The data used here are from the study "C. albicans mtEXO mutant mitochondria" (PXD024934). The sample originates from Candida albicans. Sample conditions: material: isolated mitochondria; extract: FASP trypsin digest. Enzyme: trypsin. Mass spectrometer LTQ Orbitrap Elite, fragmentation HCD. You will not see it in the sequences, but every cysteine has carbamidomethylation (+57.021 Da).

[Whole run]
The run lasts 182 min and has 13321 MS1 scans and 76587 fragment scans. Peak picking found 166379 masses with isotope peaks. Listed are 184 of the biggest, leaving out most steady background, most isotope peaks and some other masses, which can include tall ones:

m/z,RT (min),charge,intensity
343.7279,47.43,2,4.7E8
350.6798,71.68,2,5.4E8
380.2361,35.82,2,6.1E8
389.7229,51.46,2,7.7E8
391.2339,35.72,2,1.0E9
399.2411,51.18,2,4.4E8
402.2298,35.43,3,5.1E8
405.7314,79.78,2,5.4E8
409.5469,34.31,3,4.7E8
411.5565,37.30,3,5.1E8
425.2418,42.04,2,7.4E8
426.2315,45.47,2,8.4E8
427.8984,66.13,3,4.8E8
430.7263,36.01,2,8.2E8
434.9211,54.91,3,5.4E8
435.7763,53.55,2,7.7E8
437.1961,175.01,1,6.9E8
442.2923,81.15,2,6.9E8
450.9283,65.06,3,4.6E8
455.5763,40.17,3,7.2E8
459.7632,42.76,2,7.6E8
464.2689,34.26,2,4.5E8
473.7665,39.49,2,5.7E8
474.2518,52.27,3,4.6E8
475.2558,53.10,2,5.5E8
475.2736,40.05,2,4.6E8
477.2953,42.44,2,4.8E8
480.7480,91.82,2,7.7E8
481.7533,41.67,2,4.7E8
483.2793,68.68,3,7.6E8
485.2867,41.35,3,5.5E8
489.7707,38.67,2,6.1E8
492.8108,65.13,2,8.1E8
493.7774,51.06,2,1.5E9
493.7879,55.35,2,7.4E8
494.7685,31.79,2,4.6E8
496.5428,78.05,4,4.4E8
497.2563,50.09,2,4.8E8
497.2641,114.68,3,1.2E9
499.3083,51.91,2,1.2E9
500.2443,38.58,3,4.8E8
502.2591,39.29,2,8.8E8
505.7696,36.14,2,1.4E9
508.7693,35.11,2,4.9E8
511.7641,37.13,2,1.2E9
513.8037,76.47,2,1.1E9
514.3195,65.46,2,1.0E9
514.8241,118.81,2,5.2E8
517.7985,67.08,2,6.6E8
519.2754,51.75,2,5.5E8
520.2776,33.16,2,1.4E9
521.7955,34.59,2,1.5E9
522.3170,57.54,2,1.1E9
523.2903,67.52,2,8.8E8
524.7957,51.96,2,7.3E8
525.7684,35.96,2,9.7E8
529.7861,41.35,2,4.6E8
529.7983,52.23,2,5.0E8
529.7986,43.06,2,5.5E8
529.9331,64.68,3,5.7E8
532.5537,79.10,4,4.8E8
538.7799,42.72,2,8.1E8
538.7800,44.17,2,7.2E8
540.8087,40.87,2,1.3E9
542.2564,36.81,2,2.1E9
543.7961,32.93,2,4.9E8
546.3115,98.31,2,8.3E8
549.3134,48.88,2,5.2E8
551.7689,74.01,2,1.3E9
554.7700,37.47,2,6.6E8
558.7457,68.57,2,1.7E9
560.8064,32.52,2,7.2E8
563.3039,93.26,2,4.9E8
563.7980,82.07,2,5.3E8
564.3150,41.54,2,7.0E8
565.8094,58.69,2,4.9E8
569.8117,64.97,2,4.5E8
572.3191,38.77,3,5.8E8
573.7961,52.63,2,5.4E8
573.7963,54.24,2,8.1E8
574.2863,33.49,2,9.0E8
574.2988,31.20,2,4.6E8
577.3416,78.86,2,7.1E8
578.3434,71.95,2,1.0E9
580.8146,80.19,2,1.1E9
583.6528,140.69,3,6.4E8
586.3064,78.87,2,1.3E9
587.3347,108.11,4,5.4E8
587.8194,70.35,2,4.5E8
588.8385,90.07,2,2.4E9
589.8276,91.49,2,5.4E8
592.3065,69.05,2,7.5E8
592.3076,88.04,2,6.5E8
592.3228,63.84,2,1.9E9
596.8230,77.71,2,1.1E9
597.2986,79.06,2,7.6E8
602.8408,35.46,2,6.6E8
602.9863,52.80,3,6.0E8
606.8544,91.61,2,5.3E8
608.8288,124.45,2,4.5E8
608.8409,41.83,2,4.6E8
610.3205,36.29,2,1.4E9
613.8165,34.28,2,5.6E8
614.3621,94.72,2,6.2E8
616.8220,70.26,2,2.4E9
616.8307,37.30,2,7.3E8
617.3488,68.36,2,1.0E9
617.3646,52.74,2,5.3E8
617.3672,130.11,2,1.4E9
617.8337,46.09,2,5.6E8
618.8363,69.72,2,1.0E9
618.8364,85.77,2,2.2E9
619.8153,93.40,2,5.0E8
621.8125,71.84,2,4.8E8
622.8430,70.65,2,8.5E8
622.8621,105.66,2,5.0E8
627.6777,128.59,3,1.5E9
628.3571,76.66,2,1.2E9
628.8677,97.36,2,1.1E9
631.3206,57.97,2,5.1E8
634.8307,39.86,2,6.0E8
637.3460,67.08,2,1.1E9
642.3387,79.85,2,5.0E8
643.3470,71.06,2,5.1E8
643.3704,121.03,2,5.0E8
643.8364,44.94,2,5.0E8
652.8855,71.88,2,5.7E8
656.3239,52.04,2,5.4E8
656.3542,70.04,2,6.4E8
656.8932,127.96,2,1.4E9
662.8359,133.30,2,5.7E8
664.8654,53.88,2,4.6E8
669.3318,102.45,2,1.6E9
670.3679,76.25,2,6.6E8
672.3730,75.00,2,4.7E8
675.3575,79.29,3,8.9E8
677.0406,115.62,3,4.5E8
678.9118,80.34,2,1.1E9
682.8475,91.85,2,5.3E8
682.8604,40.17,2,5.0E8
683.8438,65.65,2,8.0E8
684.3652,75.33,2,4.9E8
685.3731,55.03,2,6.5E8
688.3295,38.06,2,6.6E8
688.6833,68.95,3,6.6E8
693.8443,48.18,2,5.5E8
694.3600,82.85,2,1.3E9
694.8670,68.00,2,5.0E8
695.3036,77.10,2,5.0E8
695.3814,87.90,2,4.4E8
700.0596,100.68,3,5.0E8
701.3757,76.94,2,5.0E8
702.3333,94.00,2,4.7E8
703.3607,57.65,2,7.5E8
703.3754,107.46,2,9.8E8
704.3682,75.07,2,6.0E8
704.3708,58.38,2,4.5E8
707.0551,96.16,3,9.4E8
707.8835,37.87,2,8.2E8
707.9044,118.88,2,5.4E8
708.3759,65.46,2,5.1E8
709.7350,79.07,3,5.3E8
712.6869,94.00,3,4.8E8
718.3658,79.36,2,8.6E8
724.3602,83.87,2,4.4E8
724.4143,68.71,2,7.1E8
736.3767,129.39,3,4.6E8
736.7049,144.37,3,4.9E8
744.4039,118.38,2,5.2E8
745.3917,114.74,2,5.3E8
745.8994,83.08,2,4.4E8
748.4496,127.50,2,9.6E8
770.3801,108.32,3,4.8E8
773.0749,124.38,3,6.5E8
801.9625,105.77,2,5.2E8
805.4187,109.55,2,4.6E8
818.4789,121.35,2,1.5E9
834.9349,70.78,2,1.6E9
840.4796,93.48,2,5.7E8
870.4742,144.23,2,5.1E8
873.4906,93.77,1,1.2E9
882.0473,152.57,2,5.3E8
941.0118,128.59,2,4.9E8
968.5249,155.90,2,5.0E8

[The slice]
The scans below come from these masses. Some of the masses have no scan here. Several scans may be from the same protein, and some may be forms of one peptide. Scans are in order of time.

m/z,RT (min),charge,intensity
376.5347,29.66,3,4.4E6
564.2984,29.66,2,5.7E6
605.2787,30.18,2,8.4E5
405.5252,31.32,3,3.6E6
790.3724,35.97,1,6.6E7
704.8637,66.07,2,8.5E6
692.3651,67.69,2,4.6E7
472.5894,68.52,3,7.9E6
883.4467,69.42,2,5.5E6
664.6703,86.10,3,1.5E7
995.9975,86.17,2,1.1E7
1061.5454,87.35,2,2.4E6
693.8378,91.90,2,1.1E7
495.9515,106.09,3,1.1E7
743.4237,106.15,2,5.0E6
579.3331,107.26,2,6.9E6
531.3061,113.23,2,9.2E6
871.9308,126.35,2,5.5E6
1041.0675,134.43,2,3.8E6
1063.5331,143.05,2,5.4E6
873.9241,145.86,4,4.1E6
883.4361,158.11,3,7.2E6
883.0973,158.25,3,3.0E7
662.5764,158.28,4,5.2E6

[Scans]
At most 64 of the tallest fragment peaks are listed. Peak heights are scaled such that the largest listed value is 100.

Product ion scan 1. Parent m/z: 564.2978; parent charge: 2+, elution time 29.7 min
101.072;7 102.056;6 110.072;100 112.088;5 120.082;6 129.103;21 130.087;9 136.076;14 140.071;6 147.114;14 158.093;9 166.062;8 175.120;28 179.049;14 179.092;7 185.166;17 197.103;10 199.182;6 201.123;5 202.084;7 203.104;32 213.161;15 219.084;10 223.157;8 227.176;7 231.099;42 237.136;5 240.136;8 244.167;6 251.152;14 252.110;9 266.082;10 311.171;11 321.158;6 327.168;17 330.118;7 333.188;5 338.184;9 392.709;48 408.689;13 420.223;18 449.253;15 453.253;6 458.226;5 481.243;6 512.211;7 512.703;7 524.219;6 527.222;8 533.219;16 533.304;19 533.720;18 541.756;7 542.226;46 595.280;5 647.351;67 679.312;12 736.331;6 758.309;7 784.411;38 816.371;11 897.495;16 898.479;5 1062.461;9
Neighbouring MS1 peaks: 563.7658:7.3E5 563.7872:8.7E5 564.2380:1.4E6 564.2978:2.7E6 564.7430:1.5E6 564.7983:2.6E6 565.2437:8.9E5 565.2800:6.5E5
Sequence: TELHNLSGTR
Confidence: very strong, 99%
Protein: Mitochondrial intermediate peptidase (OCT1, Q59RK9)
Fragment assignments:
mz,ion
110.072,immonium H
647.351,y6
392.709,y7(2+)
231.099,b2
784.411,y7
203.104,a2
175.120,y1
533.304,y5
420.223,y4
897.495,y8
449.253,y8(2+)
251.152,internal LH
252.110,internal HN
158.093,y1-NH3
223.157,internal LH-CO
481.243,b4
102.056,immonium E
112.088,immonium R-NH3
201.123,internal LS
333.188,y3

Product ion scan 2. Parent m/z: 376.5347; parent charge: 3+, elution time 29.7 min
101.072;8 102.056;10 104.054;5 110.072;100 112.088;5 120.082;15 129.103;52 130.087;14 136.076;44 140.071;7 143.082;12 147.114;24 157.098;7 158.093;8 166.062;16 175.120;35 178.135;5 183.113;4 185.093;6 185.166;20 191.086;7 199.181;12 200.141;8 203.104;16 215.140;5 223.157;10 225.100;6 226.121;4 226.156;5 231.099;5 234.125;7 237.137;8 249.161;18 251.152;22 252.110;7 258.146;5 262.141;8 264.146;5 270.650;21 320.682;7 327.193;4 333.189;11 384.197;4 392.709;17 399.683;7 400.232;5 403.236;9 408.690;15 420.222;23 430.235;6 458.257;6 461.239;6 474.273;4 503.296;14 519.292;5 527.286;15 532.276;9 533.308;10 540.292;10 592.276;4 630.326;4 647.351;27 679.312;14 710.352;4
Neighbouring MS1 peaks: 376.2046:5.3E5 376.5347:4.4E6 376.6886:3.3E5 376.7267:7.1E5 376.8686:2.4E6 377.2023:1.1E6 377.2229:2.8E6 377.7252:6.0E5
Same neutral mass as scan 1, in a different charge state and at about the same time. Shared peaks include that scan's b2, y1, y3, y4, y5, y6 and y7(2+).
Sequence: TELHNLSGTR
Confidence: very strong, 99%
Protein: Mitochondrial intermediate peptidase (OCT1, Q59RK9)
Fragment assignments:
mz,ion
110.072,immonium H
175.120,y1
647.351,y6
420.222,y4
392.709,y7(2+)
203.104,a2
333.189,y3
102.056,immonium E
533.308,y5
262.141,y7(3+)
158.093,y1-NH3
258.146,internal LSG
112.088,immonium R-NH3
231.099,b2
630.326,y6-NH3
384.197,y7-NH3(2+)

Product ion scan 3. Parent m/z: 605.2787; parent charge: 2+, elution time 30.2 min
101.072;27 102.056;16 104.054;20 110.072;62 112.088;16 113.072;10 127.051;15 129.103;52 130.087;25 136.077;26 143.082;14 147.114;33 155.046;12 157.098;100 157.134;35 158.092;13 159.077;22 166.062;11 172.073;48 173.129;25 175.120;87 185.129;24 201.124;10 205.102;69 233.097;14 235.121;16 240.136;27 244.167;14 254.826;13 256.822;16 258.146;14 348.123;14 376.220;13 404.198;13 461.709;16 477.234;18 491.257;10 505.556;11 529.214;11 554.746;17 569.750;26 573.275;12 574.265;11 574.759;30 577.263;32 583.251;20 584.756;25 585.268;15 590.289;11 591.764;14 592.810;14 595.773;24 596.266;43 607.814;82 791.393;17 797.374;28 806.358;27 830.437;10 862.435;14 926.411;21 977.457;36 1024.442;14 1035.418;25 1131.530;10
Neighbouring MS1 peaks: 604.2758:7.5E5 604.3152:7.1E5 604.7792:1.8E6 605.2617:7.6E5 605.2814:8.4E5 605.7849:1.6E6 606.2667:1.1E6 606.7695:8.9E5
Sequence: TMDASNINSEK
Confidence: very strong, 99%
Protein: Proteasome subunit alpha type (PRE9, Q5AEB8)
Fragment assignments:
mz,ion
205.102,a2
129.103,y1-H2O
977.457,y9
147.114,y1
130.087,y1-NH3
104.054,immonium M
477.234,y4
791.393,y7
102.056,immonium E
862.435,y8
258.146,y2-H2O
348.123,b3
233.097,b2

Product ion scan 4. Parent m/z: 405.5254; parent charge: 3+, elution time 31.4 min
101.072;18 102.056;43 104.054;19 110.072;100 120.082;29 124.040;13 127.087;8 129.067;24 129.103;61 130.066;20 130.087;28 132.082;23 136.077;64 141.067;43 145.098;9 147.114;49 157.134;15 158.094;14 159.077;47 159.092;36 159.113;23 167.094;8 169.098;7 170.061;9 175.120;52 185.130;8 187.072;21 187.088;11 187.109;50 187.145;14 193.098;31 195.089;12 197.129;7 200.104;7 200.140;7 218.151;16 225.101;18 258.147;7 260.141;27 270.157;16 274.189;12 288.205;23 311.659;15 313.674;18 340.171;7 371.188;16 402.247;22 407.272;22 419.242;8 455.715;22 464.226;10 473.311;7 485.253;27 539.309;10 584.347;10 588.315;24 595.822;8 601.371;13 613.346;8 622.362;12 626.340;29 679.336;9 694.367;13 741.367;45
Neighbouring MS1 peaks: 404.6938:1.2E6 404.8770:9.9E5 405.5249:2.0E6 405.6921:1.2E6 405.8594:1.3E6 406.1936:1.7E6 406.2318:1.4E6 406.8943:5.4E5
Sequence: GETWDSHQVR
Confidence: very strong, 99%
Protein: Mitochondrial intermediate peptidase (OCT1, Q59RK9)
Fragment assignments:
mz,ion
110.072,immonium H
175.120,y1
159.077,a2
741.367,y6
102.056,immonium E
159.092,immonium W
626.340,y5
402.247,y3
455.715,y7-NH3(2+)
187.072,b2
313.674,y5(2+)
101.072,immonium Q
270.157,y4(2+)
371.188,y6(2+)
158.094,y1-NH3
274.189,y2
539.309,y4
464.226,y7(2+)

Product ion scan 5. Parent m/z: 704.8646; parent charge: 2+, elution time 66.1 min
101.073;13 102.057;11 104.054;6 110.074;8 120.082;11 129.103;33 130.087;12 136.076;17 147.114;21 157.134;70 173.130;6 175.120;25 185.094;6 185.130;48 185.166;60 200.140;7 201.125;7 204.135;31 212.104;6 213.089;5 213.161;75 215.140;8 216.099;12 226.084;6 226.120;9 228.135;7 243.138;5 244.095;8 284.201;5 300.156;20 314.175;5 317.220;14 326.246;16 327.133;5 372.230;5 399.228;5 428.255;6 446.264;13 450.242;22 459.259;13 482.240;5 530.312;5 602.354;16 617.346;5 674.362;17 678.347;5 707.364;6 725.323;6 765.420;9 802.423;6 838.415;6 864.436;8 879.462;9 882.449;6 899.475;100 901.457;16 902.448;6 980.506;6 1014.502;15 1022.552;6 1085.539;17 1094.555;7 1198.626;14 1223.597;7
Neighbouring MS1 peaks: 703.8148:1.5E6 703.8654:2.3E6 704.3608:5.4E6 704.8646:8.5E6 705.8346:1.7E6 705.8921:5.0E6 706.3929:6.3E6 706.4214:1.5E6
Sequence: ALENTNYGVEIGK isolated at M+1
Confidence: very strong, 99%
Protein: Fimbrin (SAC6, A0A1D8PPY8)
Fragment assignments:
mz,ion
157.134,a2
185.130,b2
129.103,y1-H2O
204.135,y2
147.114,y1
300.156,internal EIG
136.076,immonium Y
602.354,y6
317.220,y3
446.264,y4
130.087,y1-NH3
765.420,y7
879.462,y8
1094.555,y10
1223.597,y11
980.506,y9
428.255,y4-H2O
314.175,b3
399.228,internal GVEI

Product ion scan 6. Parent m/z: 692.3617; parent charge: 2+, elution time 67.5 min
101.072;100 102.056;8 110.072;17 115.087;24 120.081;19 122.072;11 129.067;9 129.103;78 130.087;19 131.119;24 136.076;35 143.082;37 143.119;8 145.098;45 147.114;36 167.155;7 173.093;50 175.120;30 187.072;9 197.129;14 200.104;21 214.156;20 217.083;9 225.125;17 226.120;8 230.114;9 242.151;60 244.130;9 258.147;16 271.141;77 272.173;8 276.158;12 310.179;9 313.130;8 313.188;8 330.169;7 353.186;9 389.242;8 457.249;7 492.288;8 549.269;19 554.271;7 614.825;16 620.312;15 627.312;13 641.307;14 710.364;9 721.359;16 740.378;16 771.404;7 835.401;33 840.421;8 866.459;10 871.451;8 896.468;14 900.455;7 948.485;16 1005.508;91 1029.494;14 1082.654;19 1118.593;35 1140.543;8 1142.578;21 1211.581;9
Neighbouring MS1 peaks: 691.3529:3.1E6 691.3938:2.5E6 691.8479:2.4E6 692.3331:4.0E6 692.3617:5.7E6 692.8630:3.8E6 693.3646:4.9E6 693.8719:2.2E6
Sequence: IQIEEAKDFYK
Confidence: very strong, 99%
Protein: Dolichol-phosphate mannosyltransferase subunit 3 (DPM3, A0A1D8PLF1)
Fragment assignments:
mz,ion
101.072,immonium Q
129.103,y1-H2O
242.151,b2
147.114,y1
136.076,immonium Y
1142.578,y9
214.156,a2
130.087,y1-NH3
120.081,immonium F
225.125,b2-NH3
1029.494,y8
627.312,y10-NH3(2+)
310.179,y2
102.056,immonium E
554.271,y4-H2O
771.404,y6
900.455,y7
457.249,y3

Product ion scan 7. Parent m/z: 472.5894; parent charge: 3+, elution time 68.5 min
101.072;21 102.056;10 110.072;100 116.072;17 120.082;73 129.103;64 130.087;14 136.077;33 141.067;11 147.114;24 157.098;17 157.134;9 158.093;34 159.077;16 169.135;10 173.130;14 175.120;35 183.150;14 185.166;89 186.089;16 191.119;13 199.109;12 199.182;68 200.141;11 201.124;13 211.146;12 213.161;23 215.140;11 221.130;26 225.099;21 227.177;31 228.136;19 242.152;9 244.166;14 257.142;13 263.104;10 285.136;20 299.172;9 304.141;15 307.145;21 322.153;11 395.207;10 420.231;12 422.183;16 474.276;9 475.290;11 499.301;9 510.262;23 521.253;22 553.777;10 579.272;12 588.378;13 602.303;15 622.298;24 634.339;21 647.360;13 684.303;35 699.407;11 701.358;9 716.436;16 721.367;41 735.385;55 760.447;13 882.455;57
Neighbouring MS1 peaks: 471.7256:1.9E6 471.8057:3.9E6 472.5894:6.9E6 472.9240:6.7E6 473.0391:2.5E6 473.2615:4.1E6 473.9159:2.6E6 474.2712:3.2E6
Sequence: VLPSHFTIVCSR
Confidence: very strong, 99%
Protein: Mitochondrial intermediate peptidase (OCT1, Q59RK9)
Fragment assignments:
mz,ion
110.072,immonium H
185.166,a2
120.082,immonium F
882.455,y7
735.385,y6
175.120,y1
158.093,y1-NH3
213.161,b2
510.262,y8(2+)
521.253,y4
634.339,y5
422.183,y3
304.141,internal PSH-H2O
602.303,y10(2+)
322.153,internal PSH
553.777,y9(2+)

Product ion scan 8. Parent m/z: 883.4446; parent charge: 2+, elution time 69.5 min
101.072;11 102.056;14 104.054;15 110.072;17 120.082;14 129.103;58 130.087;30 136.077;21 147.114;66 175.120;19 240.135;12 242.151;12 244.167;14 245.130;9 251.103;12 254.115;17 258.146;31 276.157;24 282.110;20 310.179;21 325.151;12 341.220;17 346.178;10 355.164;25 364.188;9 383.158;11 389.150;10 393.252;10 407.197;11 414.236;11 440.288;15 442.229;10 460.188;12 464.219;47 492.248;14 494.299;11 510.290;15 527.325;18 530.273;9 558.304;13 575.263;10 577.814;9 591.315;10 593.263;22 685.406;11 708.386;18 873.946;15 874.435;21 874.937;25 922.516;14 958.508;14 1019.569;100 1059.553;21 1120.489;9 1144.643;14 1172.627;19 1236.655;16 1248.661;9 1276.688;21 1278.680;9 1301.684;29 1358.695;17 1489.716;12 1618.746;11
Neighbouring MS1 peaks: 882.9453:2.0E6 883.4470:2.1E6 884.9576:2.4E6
Sequence: RLNTSIGSETIEGMEK isolated at M+1
Confidence: very strong, 99%
Protein: Mitochondrial intermediate peptidase (OCT1, Q59RK9)
Fragment assignments:
mz,ion
147.114,y1
129.103,y1-H2O
464.219,y4
258.146,y2-H2O
130.087,y1-NH3
1301.684,b12
874.937,p-NH3(2+) 13C
276.157,y2
593.263,y5
1059.553,b10
874.435,p-NH3(2+)
1172.627,b11
1358.695,b13
104.054,immonium M
873.946,p-H2O(2+)
1144.643,a11
102.056,immonium E
958.508,b9
1489.716,b14
685.406,b6
407.197,y3
1618.746,b15
530.273,b10(2+)
577.814,b11-H2O(2+)

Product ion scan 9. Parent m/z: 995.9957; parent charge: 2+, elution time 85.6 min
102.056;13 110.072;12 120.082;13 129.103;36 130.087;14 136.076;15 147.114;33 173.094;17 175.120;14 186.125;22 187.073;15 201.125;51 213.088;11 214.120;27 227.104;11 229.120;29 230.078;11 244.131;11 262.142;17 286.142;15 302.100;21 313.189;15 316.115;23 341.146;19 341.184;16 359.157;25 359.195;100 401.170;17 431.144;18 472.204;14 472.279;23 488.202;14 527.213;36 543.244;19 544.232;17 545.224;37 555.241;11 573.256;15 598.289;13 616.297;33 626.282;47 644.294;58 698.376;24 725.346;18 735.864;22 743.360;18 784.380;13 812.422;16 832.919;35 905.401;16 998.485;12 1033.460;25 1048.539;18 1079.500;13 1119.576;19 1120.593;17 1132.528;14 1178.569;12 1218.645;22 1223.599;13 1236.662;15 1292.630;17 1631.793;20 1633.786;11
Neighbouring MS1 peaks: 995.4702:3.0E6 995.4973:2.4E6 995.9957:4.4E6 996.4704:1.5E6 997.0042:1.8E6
Sequence: DIEGEEVVAHVNPELPDK isolated at M+1
Confidence: very strong, 99%
Protein: Translation termination factor eRF1 (ERF1, Q59ZH8)
Fragment assignments:
mz,ion
359.195,y3
201.125,a2
129.103,y1-H2O
147.114,y1
229.120,b2
698.376,y6
316.115,internal EGE
472.279,y4
1218.645,y11
1631.793,b15
1119.576,y10
341.146,internal NPE
1048.539,y9
1292.630,b12
262.142,y2
544.232,b5
812.422,y7
341.184,y3-H2O
130.087,y1-NH3
1079.500,b10
102.056,immonium E
110.072,immonium H
1178.569,b11
244.131,y2-H2O

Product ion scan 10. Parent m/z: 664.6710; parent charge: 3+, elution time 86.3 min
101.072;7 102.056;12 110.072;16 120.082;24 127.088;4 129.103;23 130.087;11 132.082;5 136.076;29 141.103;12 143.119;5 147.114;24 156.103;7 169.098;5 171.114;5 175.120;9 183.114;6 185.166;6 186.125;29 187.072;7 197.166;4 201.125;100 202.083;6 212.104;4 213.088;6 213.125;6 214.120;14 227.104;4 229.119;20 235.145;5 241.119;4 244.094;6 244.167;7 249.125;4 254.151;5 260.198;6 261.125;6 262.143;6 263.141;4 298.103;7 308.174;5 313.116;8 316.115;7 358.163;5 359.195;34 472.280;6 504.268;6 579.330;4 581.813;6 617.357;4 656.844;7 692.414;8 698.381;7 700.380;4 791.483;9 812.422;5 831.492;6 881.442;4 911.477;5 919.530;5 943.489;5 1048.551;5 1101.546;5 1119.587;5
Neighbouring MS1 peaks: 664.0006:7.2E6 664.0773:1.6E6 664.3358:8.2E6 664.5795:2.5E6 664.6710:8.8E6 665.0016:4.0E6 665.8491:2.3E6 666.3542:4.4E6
Sequence: DIEGEEVVAHVNPELPDK isolated at M+2
Confidence: very strong, 99%
Protein: Translation termination factor eRF1 (ERF1, Q59ZH8)
Fragment assignments:
mz,ion
201.125,a2
359.195,y3
147.114,y1
129.103,y1-H2O
229.119,b2
110.072,immonium H
102.056,immonium E
130.087,y1-NH3
698.381,y6
316.115,internal EGE
298.103,internal EGE-H2O
262.143,y2
472.280,y4
812.422,y7
1119.587,y10
358.163,b3
308.174,internal VAH
1048.551,y9
881.442,y16(2+)

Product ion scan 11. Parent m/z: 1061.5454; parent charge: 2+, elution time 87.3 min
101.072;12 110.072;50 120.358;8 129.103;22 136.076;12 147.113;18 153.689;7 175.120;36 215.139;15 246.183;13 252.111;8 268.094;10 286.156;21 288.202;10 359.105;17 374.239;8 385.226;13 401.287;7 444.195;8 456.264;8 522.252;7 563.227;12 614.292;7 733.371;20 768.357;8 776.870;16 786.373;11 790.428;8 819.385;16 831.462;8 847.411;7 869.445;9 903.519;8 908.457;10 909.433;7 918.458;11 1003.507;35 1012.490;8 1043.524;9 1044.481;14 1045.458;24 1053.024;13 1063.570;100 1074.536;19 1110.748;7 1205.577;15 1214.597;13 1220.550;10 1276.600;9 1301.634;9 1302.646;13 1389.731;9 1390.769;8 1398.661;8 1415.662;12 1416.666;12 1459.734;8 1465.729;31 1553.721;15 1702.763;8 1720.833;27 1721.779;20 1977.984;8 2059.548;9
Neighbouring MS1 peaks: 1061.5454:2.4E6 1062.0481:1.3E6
Sequence: VWVALHNSPDEQIETLNR isolated at M+1
Confidence: moderate, 70%
Competing matches: VWVALHN[Deamidated]SPDEQIETLNR (very weak, 20%)
Either deamidation, or the instrument picked a heavier isotope.
Protein: Mitochondrial intermediate peptidase (OCT1, Q59RK9)
Fragment assignments for the leading candidate:
mz,ion
110.072,immonium H
175.120,y1
286.156,b2
776.870,y13(2+)
385.226,b3
1214.597,y10
1302.646,y11 13C
1416.666,y12 13C
101.072,immonium Q
1415.662,y12
918.458,y16(2+)
908.457,b16-NH3(2+)
1301.634,y11
768.357,y13-NH3(2+)
1398.661,y12-NH3
456.264,b4

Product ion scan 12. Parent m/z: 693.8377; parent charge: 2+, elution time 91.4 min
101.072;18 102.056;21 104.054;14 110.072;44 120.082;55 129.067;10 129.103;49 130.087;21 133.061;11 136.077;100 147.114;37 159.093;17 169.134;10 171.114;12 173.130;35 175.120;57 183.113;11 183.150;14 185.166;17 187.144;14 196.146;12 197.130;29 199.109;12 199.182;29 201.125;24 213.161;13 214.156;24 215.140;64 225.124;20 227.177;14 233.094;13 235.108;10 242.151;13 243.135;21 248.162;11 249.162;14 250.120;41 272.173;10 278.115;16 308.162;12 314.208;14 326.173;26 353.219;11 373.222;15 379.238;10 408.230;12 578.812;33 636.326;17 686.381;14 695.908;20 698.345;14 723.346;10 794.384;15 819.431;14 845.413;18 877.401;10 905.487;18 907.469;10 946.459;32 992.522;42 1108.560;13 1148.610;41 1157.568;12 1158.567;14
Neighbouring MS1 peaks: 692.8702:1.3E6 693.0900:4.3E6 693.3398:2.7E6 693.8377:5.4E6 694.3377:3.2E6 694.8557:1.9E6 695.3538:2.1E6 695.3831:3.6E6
Sequence: unknown

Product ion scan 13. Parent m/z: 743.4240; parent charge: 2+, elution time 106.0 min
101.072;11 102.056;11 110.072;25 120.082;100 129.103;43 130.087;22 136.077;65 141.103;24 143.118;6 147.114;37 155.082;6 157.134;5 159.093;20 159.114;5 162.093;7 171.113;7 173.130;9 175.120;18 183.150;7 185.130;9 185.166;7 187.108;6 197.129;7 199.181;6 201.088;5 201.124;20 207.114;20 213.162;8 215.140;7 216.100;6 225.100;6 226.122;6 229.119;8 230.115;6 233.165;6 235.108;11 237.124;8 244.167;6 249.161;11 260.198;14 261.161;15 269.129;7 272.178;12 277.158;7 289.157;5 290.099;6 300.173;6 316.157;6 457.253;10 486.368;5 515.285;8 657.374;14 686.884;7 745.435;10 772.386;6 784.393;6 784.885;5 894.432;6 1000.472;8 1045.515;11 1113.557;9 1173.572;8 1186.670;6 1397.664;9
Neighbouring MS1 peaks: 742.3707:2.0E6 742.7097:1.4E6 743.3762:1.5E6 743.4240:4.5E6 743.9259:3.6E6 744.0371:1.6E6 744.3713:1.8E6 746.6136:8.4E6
Sequence: IWNDKDIDILIK
Confidence: very strong, 99%
Protein: Proteasome subunit alpha type (PRE9, Q5AEB8)
Fragment assignments:
mz,ion
129.103,y1-H2O
147.114,y1
130.087,y1-NH3
159.093,immonium W
260.198,y2
272.178,a2
1113.557,b9
1000.472,b8
686.884,y11(2+)
300.173,b2
1186.670,y10
486.368,y4
Probable second peptide in the scan: FSSDLIAVSHQSWDSIGPQR (3+), giving y1 175.120, b2 235.108, y4 457.253, y6 657.374, y9 1045.515, y10 1173.572, y12 1397.664

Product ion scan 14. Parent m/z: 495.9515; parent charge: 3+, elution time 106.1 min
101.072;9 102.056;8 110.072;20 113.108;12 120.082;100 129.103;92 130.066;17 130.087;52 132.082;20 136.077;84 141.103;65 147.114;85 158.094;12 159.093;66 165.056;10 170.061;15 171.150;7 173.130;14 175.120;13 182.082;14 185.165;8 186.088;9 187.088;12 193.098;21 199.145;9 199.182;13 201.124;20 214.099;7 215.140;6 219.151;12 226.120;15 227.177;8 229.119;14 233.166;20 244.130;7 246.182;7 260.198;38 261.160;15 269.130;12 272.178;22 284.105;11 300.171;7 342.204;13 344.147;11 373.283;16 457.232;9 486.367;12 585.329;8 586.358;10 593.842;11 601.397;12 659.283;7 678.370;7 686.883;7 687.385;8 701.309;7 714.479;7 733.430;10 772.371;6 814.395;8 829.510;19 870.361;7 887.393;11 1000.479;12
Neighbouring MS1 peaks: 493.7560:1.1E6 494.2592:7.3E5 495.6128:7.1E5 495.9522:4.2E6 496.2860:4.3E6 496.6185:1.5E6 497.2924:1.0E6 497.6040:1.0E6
The same neutral mass as scan 13, at another charge and at about the same time. The peaks in common include scan 13's b2, b8, y1, y2, y4 and y11(2+).
Sequence: IWNDKDIDILIK
Confidence: very strong, 99%
Protein: Proteasome subunit alpha type (PRE9, Q5AEB8)
Fragment assignments:
mz,ion
129.103,y1-H2O
147.114,y1
159.093,immonium W
130.087,y1-NH3
260.198,y2
272.178,a2
829.510,y7
373.283,y3
342.204,internal IDI
486.367,y4
601.397,y5
1000.479,b8
593.842,y10(2+)
344.147,internal DID
457.232,internal DIDI
585.329,y10-NH3(2+)
687.385,y11(2+) 13C
686.883,y11(2+)
300.171,b2
714.479,y6
678.370,y11-NH3(2+)
772.371,b6

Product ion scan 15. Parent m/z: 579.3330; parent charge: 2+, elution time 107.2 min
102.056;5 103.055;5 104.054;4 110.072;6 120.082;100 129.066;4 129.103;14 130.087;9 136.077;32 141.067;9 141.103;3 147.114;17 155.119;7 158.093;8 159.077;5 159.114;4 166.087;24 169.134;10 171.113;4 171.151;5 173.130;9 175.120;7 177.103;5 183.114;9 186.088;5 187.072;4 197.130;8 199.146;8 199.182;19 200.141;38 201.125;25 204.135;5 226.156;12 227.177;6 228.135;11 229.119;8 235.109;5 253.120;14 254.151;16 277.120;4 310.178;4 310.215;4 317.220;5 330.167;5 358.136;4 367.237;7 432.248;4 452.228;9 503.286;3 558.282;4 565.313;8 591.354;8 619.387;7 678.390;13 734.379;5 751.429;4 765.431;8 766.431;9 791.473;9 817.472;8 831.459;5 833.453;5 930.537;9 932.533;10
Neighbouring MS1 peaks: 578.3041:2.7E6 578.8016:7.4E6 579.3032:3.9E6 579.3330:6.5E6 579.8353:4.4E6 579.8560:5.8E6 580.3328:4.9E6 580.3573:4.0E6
Sequence: NIVNTLADLGK
Confidence: very strong, 99%
Protein: Fimbrin (SAC6, A0A1D8PPY8)
Fragment assignments:
mz,ion
200.141,a2
147.114,y1
129.103,y1-H2O
228.135,b2
130.087,y1-NH3
930.537,y9
831.459,y8
317.220,y3
204.135,y2
310.178,b3-NH3
432.248,y4
503.286,y5

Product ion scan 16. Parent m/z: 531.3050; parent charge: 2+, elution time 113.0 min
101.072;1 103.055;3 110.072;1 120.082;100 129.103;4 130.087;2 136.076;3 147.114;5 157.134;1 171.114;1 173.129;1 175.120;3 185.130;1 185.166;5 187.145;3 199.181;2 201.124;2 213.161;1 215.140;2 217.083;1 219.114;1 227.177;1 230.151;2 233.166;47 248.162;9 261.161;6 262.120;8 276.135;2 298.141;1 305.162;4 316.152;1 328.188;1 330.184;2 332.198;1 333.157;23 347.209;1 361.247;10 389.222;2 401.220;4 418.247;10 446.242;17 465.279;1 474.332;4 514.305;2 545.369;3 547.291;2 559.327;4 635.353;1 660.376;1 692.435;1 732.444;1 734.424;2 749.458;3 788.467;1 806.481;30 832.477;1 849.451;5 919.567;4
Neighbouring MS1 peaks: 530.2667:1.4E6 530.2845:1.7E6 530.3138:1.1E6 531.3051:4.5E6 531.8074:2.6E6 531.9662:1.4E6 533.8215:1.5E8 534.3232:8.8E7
Sequence: VIDVAEFIR
Confidence: strong, 95%
Protein: Mitochondrial intermediate peptidase (OCT1, Q59RK9)
Fragment assignments:
mz,ion
120.082,immonium F
418.247,y3-NH3
185.166,a2
849.451,y7
175.120,y1
547.291,y4-NH3
734.424,y6
635.353,y5
328.188,b3
213.161,b2

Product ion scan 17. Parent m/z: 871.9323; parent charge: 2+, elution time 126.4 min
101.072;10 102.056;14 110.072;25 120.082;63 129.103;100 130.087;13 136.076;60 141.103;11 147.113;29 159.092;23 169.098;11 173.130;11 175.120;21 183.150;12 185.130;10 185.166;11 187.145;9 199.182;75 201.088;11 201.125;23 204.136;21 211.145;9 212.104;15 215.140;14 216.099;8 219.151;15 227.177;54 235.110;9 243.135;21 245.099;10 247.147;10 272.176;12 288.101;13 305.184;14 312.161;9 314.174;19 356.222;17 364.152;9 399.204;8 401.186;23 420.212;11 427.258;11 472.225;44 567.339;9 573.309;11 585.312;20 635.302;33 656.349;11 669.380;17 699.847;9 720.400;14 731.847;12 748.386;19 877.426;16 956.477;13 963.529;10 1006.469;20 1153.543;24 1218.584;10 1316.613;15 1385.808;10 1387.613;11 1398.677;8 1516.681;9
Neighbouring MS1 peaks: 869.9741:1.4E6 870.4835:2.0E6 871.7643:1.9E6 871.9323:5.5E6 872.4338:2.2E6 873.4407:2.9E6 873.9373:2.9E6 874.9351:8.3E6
Sequence: LLEAYFEEISQDTGK
Confidence: very strong, 99%
Protein: Translation termination factor eRF1 (ERF1, Q59ZH8)
Fragment assignments:
mz,ion
129.103,y1-H2O
199.182,a2
120.082,immonium F
136.076,immonium Y
227.177,b2
635.302,y6
147.113,y1
1153.543,y10
201.125,internal IS
243.135,internal LE
204.136,y2
1006.469,y9
314.174,internal LEA
748.386,y7
356.222,b3
877.426,y8
1316.613,y11
305.184,y3
215.140,internal LE-CO
102.056,immonium E
130.087,y1-NH3
173.130,internal IS-CO
427.258,b4
420.212,y4
201.088,internal EA
101.072,immonium Q
364.152,internal EAY
235.110,internal AY
1516.681,y13
216.099,internal SQ

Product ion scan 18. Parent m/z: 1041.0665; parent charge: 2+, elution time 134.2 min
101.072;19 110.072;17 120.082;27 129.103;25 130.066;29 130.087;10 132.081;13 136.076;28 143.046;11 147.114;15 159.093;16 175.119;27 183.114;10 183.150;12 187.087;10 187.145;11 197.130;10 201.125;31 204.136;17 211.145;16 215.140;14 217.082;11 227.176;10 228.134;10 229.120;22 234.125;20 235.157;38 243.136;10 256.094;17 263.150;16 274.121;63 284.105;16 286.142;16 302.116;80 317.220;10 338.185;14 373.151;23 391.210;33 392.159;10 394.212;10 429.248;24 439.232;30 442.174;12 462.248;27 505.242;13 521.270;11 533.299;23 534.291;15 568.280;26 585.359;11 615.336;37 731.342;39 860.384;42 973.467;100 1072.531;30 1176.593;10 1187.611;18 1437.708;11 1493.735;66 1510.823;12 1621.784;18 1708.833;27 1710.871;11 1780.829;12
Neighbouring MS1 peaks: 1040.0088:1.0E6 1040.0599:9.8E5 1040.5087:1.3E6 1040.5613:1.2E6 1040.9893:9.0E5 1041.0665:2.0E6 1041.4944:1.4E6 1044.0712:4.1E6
Sequence: DILNNPLITEQLTPEEIK isolated at M+1
Confidence: weak, 45%
Competing matches: DILNN[Deamidated]PLITEQLTPEEIK (very weak, 5%)
Either deamidation, or the instrument picked a heavier isotope.
Protein: Mitochondrial intermediate peptidase (OCT1, Q59RK9), if the peptide is right
Fragment assignments for the leading candidate:
mz,ion
615.336,y5
201.125,a2
129.103,y1-H2O
229.120,b2
101.072,immonium Q
1187.611,y10
147.114,y1
1510.823,y13
130.087,y1-NH3

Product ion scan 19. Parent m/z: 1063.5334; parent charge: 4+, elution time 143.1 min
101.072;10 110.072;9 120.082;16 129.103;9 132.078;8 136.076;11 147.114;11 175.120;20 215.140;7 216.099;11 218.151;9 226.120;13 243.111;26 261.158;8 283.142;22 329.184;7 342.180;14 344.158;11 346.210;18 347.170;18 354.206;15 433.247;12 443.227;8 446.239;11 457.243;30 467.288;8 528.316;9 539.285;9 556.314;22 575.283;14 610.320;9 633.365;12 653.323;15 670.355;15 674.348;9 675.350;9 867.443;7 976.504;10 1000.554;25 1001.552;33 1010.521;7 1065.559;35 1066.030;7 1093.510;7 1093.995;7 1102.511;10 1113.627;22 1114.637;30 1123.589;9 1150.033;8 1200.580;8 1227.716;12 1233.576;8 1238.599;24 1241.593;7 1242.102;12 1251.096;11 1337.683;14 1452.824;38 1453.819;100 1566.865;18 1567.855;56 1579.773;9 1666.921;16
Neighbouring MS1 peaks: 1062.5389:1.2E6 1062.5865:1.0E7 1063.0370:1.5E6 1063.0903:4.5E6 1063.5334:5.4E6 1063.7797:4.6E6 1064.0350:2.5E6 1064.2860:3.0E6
Sequence: QGSHATLFSSPQTGLFHNEYLTTPQGLVDFSQQSLSQAK isolated at M+1
Confidence: moderate, 65%
Competing matches: QGSHATLFSSPQTGLFHN[Deamidated]EYLTTPQGLVDFSQQSLSQAK (very weak, 15%); QGSHATLFSSPQTGLFHNEYLTTPQ[Deamidated]GLVDFSQQSLSQAK (very weak, 5%)
Either deamidation, or the instrument picked a heavier isotope.
Protein: Mitochondrial intermediate peptidase (OCT1, Q59RK9)
Fragment assignments for the leading candidate:
mz,ion
457.243,internal QQSL
1238.599,y11
283.142,internal PQG
346.210,y3
120.082,immonium F
1337.683,y12
433.247,y4
633.365,y6
147.114,y1
344.158,internal SQQ
136.076,immonium Y
1251.096,b23-NH3(2+)
976.504,y9
101.072,a1
218.151,y2
129.103,y1-H2O
1123.589,y10
528.316,y5-H2O
110.072,immonium H
1150.033,b21-NH3(2+)
1200.580,b22-NH3(2+)
1241.593,b12
329.184,y3-NH3
1093.510,b20-NH3(2+)

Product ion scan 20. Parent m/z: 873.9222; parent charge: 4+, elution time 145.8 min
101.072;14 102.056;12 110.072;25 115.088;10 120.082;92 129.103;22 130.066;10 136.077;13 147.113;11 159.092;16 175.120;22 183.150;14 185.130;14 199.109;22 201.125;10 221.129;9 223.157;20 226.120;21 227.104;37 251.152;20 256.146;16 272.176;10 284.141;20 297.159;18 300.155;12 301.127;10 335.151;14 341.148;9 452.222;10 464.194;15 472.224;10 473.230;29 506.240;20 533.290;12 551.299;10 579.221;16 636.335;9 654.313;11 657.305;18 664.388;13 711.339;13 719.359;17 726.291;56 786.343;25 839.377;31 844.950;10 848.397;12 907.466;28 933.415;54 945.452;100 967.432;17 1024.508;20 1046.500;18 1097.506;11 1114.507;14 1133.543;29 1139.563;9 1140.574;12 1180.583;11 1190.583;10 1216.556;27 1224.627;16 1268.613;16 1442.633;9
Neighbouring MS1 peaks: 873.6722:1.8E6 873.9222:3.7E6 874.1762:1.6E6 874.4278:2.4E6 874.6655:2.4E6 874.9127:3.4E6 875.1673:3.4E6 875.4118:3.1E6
Sequence: HINSVLAGDPEIGDRLPFDTETFQIFDECR isolated at M+1
Confidence: strong, 90%
Protein: Fimbrin (SAC6, A0A1D8PPY8)
Fragment assignments:
mz,ion
120.082,immonium F
726.291,y5
839.377,y6
907.466,b9
110.072,immonium H
175.120,y1
251.152,b2
223.157,a2
967.432,y7
579.221,y4
464.194,y3
101.072,immonium Q
335.151,y2
1114.507,y8
664.388,b6
533.290,b5-H2O
102.056,immonium E
300.155,internal EIG
1180.583,b22-H2O(2+)
551.299,b5
452.222,b4
341.148,internal AGDP

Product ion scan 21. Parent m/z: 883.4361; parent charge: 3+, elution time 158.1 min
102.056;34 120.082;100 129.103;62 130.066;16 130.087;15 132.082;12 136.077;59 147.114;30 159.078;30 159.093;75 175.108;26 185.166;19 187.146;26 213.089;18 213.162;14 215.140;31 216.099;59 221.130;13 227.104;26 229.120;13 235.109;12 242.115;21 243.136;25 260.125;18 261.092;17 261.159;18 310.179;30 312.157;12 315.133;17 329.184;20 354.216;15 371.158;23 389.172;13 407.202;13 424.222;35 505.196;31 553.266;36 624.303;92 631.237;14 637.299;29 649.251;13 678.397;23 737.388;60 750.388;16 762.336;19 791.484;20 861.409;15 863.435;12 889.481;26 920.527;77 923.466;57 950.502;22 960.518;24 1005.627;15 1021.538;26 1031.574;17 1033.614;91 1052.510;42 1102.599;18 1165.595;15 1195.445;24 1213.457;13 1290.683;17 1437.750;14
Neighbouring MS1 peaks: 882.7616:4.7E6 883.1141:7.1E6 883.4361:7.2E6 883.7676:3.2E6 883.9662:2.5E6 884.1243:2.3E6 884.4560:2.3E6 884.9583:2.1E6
Sequence: TGTEMEIVKEESFLEWLAENYK isolated at M+2
Confidence: very strong, 99%
Protein: Translation termination factor eRF1 (ERF1, Q59ZH8)
Fragment assignments:
mz,ion
120.082,immonium F
624.303,y5
159.093,immonium W
129.103,y1-H2O
737.388,y6
136.077,immonium Y
923.466,y7
1052.510,y8
553.266,y4
424.222,y3
102.056,immonium E
215.140,internal EI-CO
147.114,y1
310.179,y2
159.078,b2
243.136,internal EI
371.158,b4-H2O
242.115,b3-H2O
762.336,b7
185.166,internal IV-CO
260.125,b3
315.133,internal AEN
261.092,internal EM
861.409,b8
1165.595,y9
130.087,y1-NH3
213.162,internal IV
631.237,b6-H2O
649.251,b6
389.172,b4
235.109,internal SF

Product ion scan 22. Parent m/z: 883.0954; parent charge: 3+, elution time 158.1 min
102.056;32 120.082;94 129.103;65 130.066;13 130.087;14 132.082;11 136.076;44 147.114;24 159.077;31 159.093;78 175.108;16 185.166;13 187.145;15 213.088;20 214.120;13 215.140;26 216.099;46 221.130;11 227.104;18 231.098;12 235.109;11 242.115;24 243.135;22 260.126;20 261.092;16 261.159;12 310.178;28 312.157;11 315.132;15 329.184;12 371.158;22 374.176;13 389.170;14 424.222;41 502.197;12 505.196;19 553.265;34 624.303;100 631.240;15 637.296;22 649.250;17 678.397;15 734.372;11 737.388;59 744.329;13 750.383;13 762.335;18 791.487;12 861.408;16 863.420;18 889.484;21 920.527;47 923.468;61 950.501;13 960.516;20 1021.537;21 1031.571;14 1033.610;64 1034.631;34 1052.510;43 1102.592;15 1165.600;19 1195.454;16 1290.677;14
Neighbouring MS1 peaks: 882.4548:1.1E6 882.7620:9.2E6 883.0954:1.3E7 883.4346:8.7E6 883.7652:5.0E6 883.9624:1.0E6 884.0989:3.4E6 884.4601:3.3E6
Sequence: TGTEMEIVKEESFLEWLAENYK isolated at M+1
Confidence: very strong, 99%
Protein: Translation termination factor eRF1 (ERF1, Q59ZH8)
Fragment assignments:
mz,ion
624.303,y5
120.082,immonium F
159.093,immonium W
129.103,y1-H2O
923.468,y7
737.388,y6
136.076,immonium Y
1052.510,y8
424.222,y3
553.265,y4
102.056,immonium E
159.077,b2
310.178,y2
215.140,internal EI-CO
147.114,y1
242.115,b3-H2O
243.135,internal EI
371.158,b4-H2O
213.088,internal TE-H2O
260.126,b3
1165.600,y9
762.335,b7
649.250,b6
861.408,b8
261.092,internal EM
315.132,internal AEN
631.240,b6-H2O
389.170,b4
130.087,y1-NH3
744.329,b7-H2O
374.176,internal MEI
231.098,internal TE
502.197,b5-H2O
235.109,internal SF

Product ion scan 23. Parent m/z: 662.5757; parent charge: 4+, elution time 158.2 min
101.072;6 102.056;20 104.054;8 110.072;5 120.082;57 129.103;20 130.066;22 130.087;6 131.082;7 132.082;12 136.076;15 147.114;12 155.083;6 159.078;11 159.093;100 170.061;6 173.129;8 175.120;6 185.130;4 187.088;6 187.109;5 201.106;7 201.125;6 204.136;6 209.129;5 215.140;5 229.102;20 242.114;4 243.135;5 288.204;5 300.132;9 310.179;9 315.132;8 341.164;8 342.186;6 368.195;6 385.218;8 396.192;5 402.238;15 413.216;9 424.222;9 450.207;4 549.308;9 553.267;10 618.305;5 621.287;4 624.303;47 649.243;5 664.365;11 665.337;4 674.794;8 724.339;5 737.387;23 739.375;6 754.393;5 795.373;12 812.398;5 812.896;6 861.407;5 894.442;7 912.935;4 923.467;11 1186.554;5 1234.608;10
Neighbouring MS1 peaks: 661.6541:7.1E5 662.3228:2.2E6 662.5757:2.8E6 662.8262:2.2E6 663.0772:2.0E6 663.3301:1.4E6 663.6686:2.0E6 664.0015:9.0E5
Sequence: TGTEMEIVKEESFLEWLAENYK isolated at M+1
Confidence: strong, 90%
Protein: Translation termination factor eRF1 (ERF1, Q59ZH8)
Fragment assignments:
mz,ion
159.093,immonium W
120.082,immonium F
624.303,y5
737.387,y6
129.103,y1-H2O
102.056,immonium E
136.076,immonium Y
147.114,y1
923.467,y7
159.078,b2
553.267,y4
424.222,y3
310.179,y2
104.054,immonium M
315.132,internal AEN
131.082,a2
130.087,y1-NH3
215.140,internal EI-CO
243.135,internal EI
861.407,b8
242.114,b3-H2O
185.130,internal LA

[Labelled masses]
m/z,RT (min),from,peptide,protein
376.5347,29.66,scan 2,TELHNLSGTR,OCT1
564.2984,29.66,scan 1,TELHNLSGTR,OCT1
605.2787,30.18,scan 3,TMDASNINSEK,PRE9
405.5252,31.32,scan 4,GETWDSHQVR,OCT1
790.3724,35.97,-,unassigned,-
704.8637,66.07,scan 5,ALENTNYGVEIGK isolated at M+1,SAC6
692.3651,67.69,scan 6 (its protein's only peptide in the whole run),IQIEEAKDFYK,DPM3 (rests on one peptide)
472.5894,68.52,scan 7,VLPSHFTIVCSR,OCT1
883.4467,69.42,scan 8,RLNTSIGSETIEGMEK isolated at M+1,OCT1
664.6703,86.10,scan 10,DIEGEEVVAHVNPELPDK isolated at M+2,ERF1
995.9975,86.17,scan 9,DIEGEEVVAHVNPELPDK isolated at M+1,ERF1
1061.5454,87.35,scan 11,VWVALHNSPDEQIETLNR isolated at M+1 (uncertain),OCT1
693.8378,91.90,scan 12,unassigned,-
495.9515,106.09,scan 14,IWNDKDIDILIK,PRE9
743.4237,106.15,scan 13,IWNDKDIDILIK,PRE9
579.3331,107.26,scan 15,NIVNTLADLGK,SAC6
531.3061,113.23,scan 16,VIDVAEFIR,OCT1
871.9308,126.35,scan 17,LLEAYFEEISQDTGK,ERF1
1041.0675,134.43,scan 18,DILNNPLITEQLTPEEIK isolated at M+1 (only a guess),"OCT1, if the peptide is right"
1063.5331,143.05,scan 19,QGSHATLFSSPQTGLFHNEYLTTPQGLVDFSQQSLSQAK isolated at M+1 (uncertain),OCT1
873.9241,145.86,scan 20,HINSVLAGDPEIGDRLPFDTETFQIFDECR isolated at M+1,SAC6
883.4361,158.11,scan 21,TGTEMEIVKEESFLEWLAENYK isolated at M+2,ERF1
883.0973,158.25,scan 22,TGTEMEIVKEESFLEWLAENYK isolated at M+1,ERF1
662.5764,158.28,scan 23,TGTEMEIVKEESFLEWLAENYK isolated at M+1,ERF1

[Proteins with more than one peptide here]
- Scans 1, 2, 4, 7, 8, 11, 16 and 19: 7 peptides of Mitochondrial intermediate peptidase (OCT1, Q59RK9). These scans cover residues 58-96, 129-137, 302-319, 453-462, 487-514 and 578-587 of its 783 residues. Scan 18 may belong here too.
- Scans 3, 13 and 14: 2 peptides of Proteasome subunit alpha type (PRE9, Q5AEB8). These scans cover residues 199-209 and 227-238 of its 251 residues.
- Scans 5, 15 and 20: 3 peptides of Fimbrin (SAC6, A0A1D8PPY8). These scans cover residues 154-183, 479-491 and 524-534 of its 647 residues.
- Scans 9, 10, 17, 21, 22 and 23: 3 peptides of Translation termination factor eRF1 (ERF1, Q59ZH8). These scans cover residues 284-298, 333-350 and 358-379 of its 436 residues.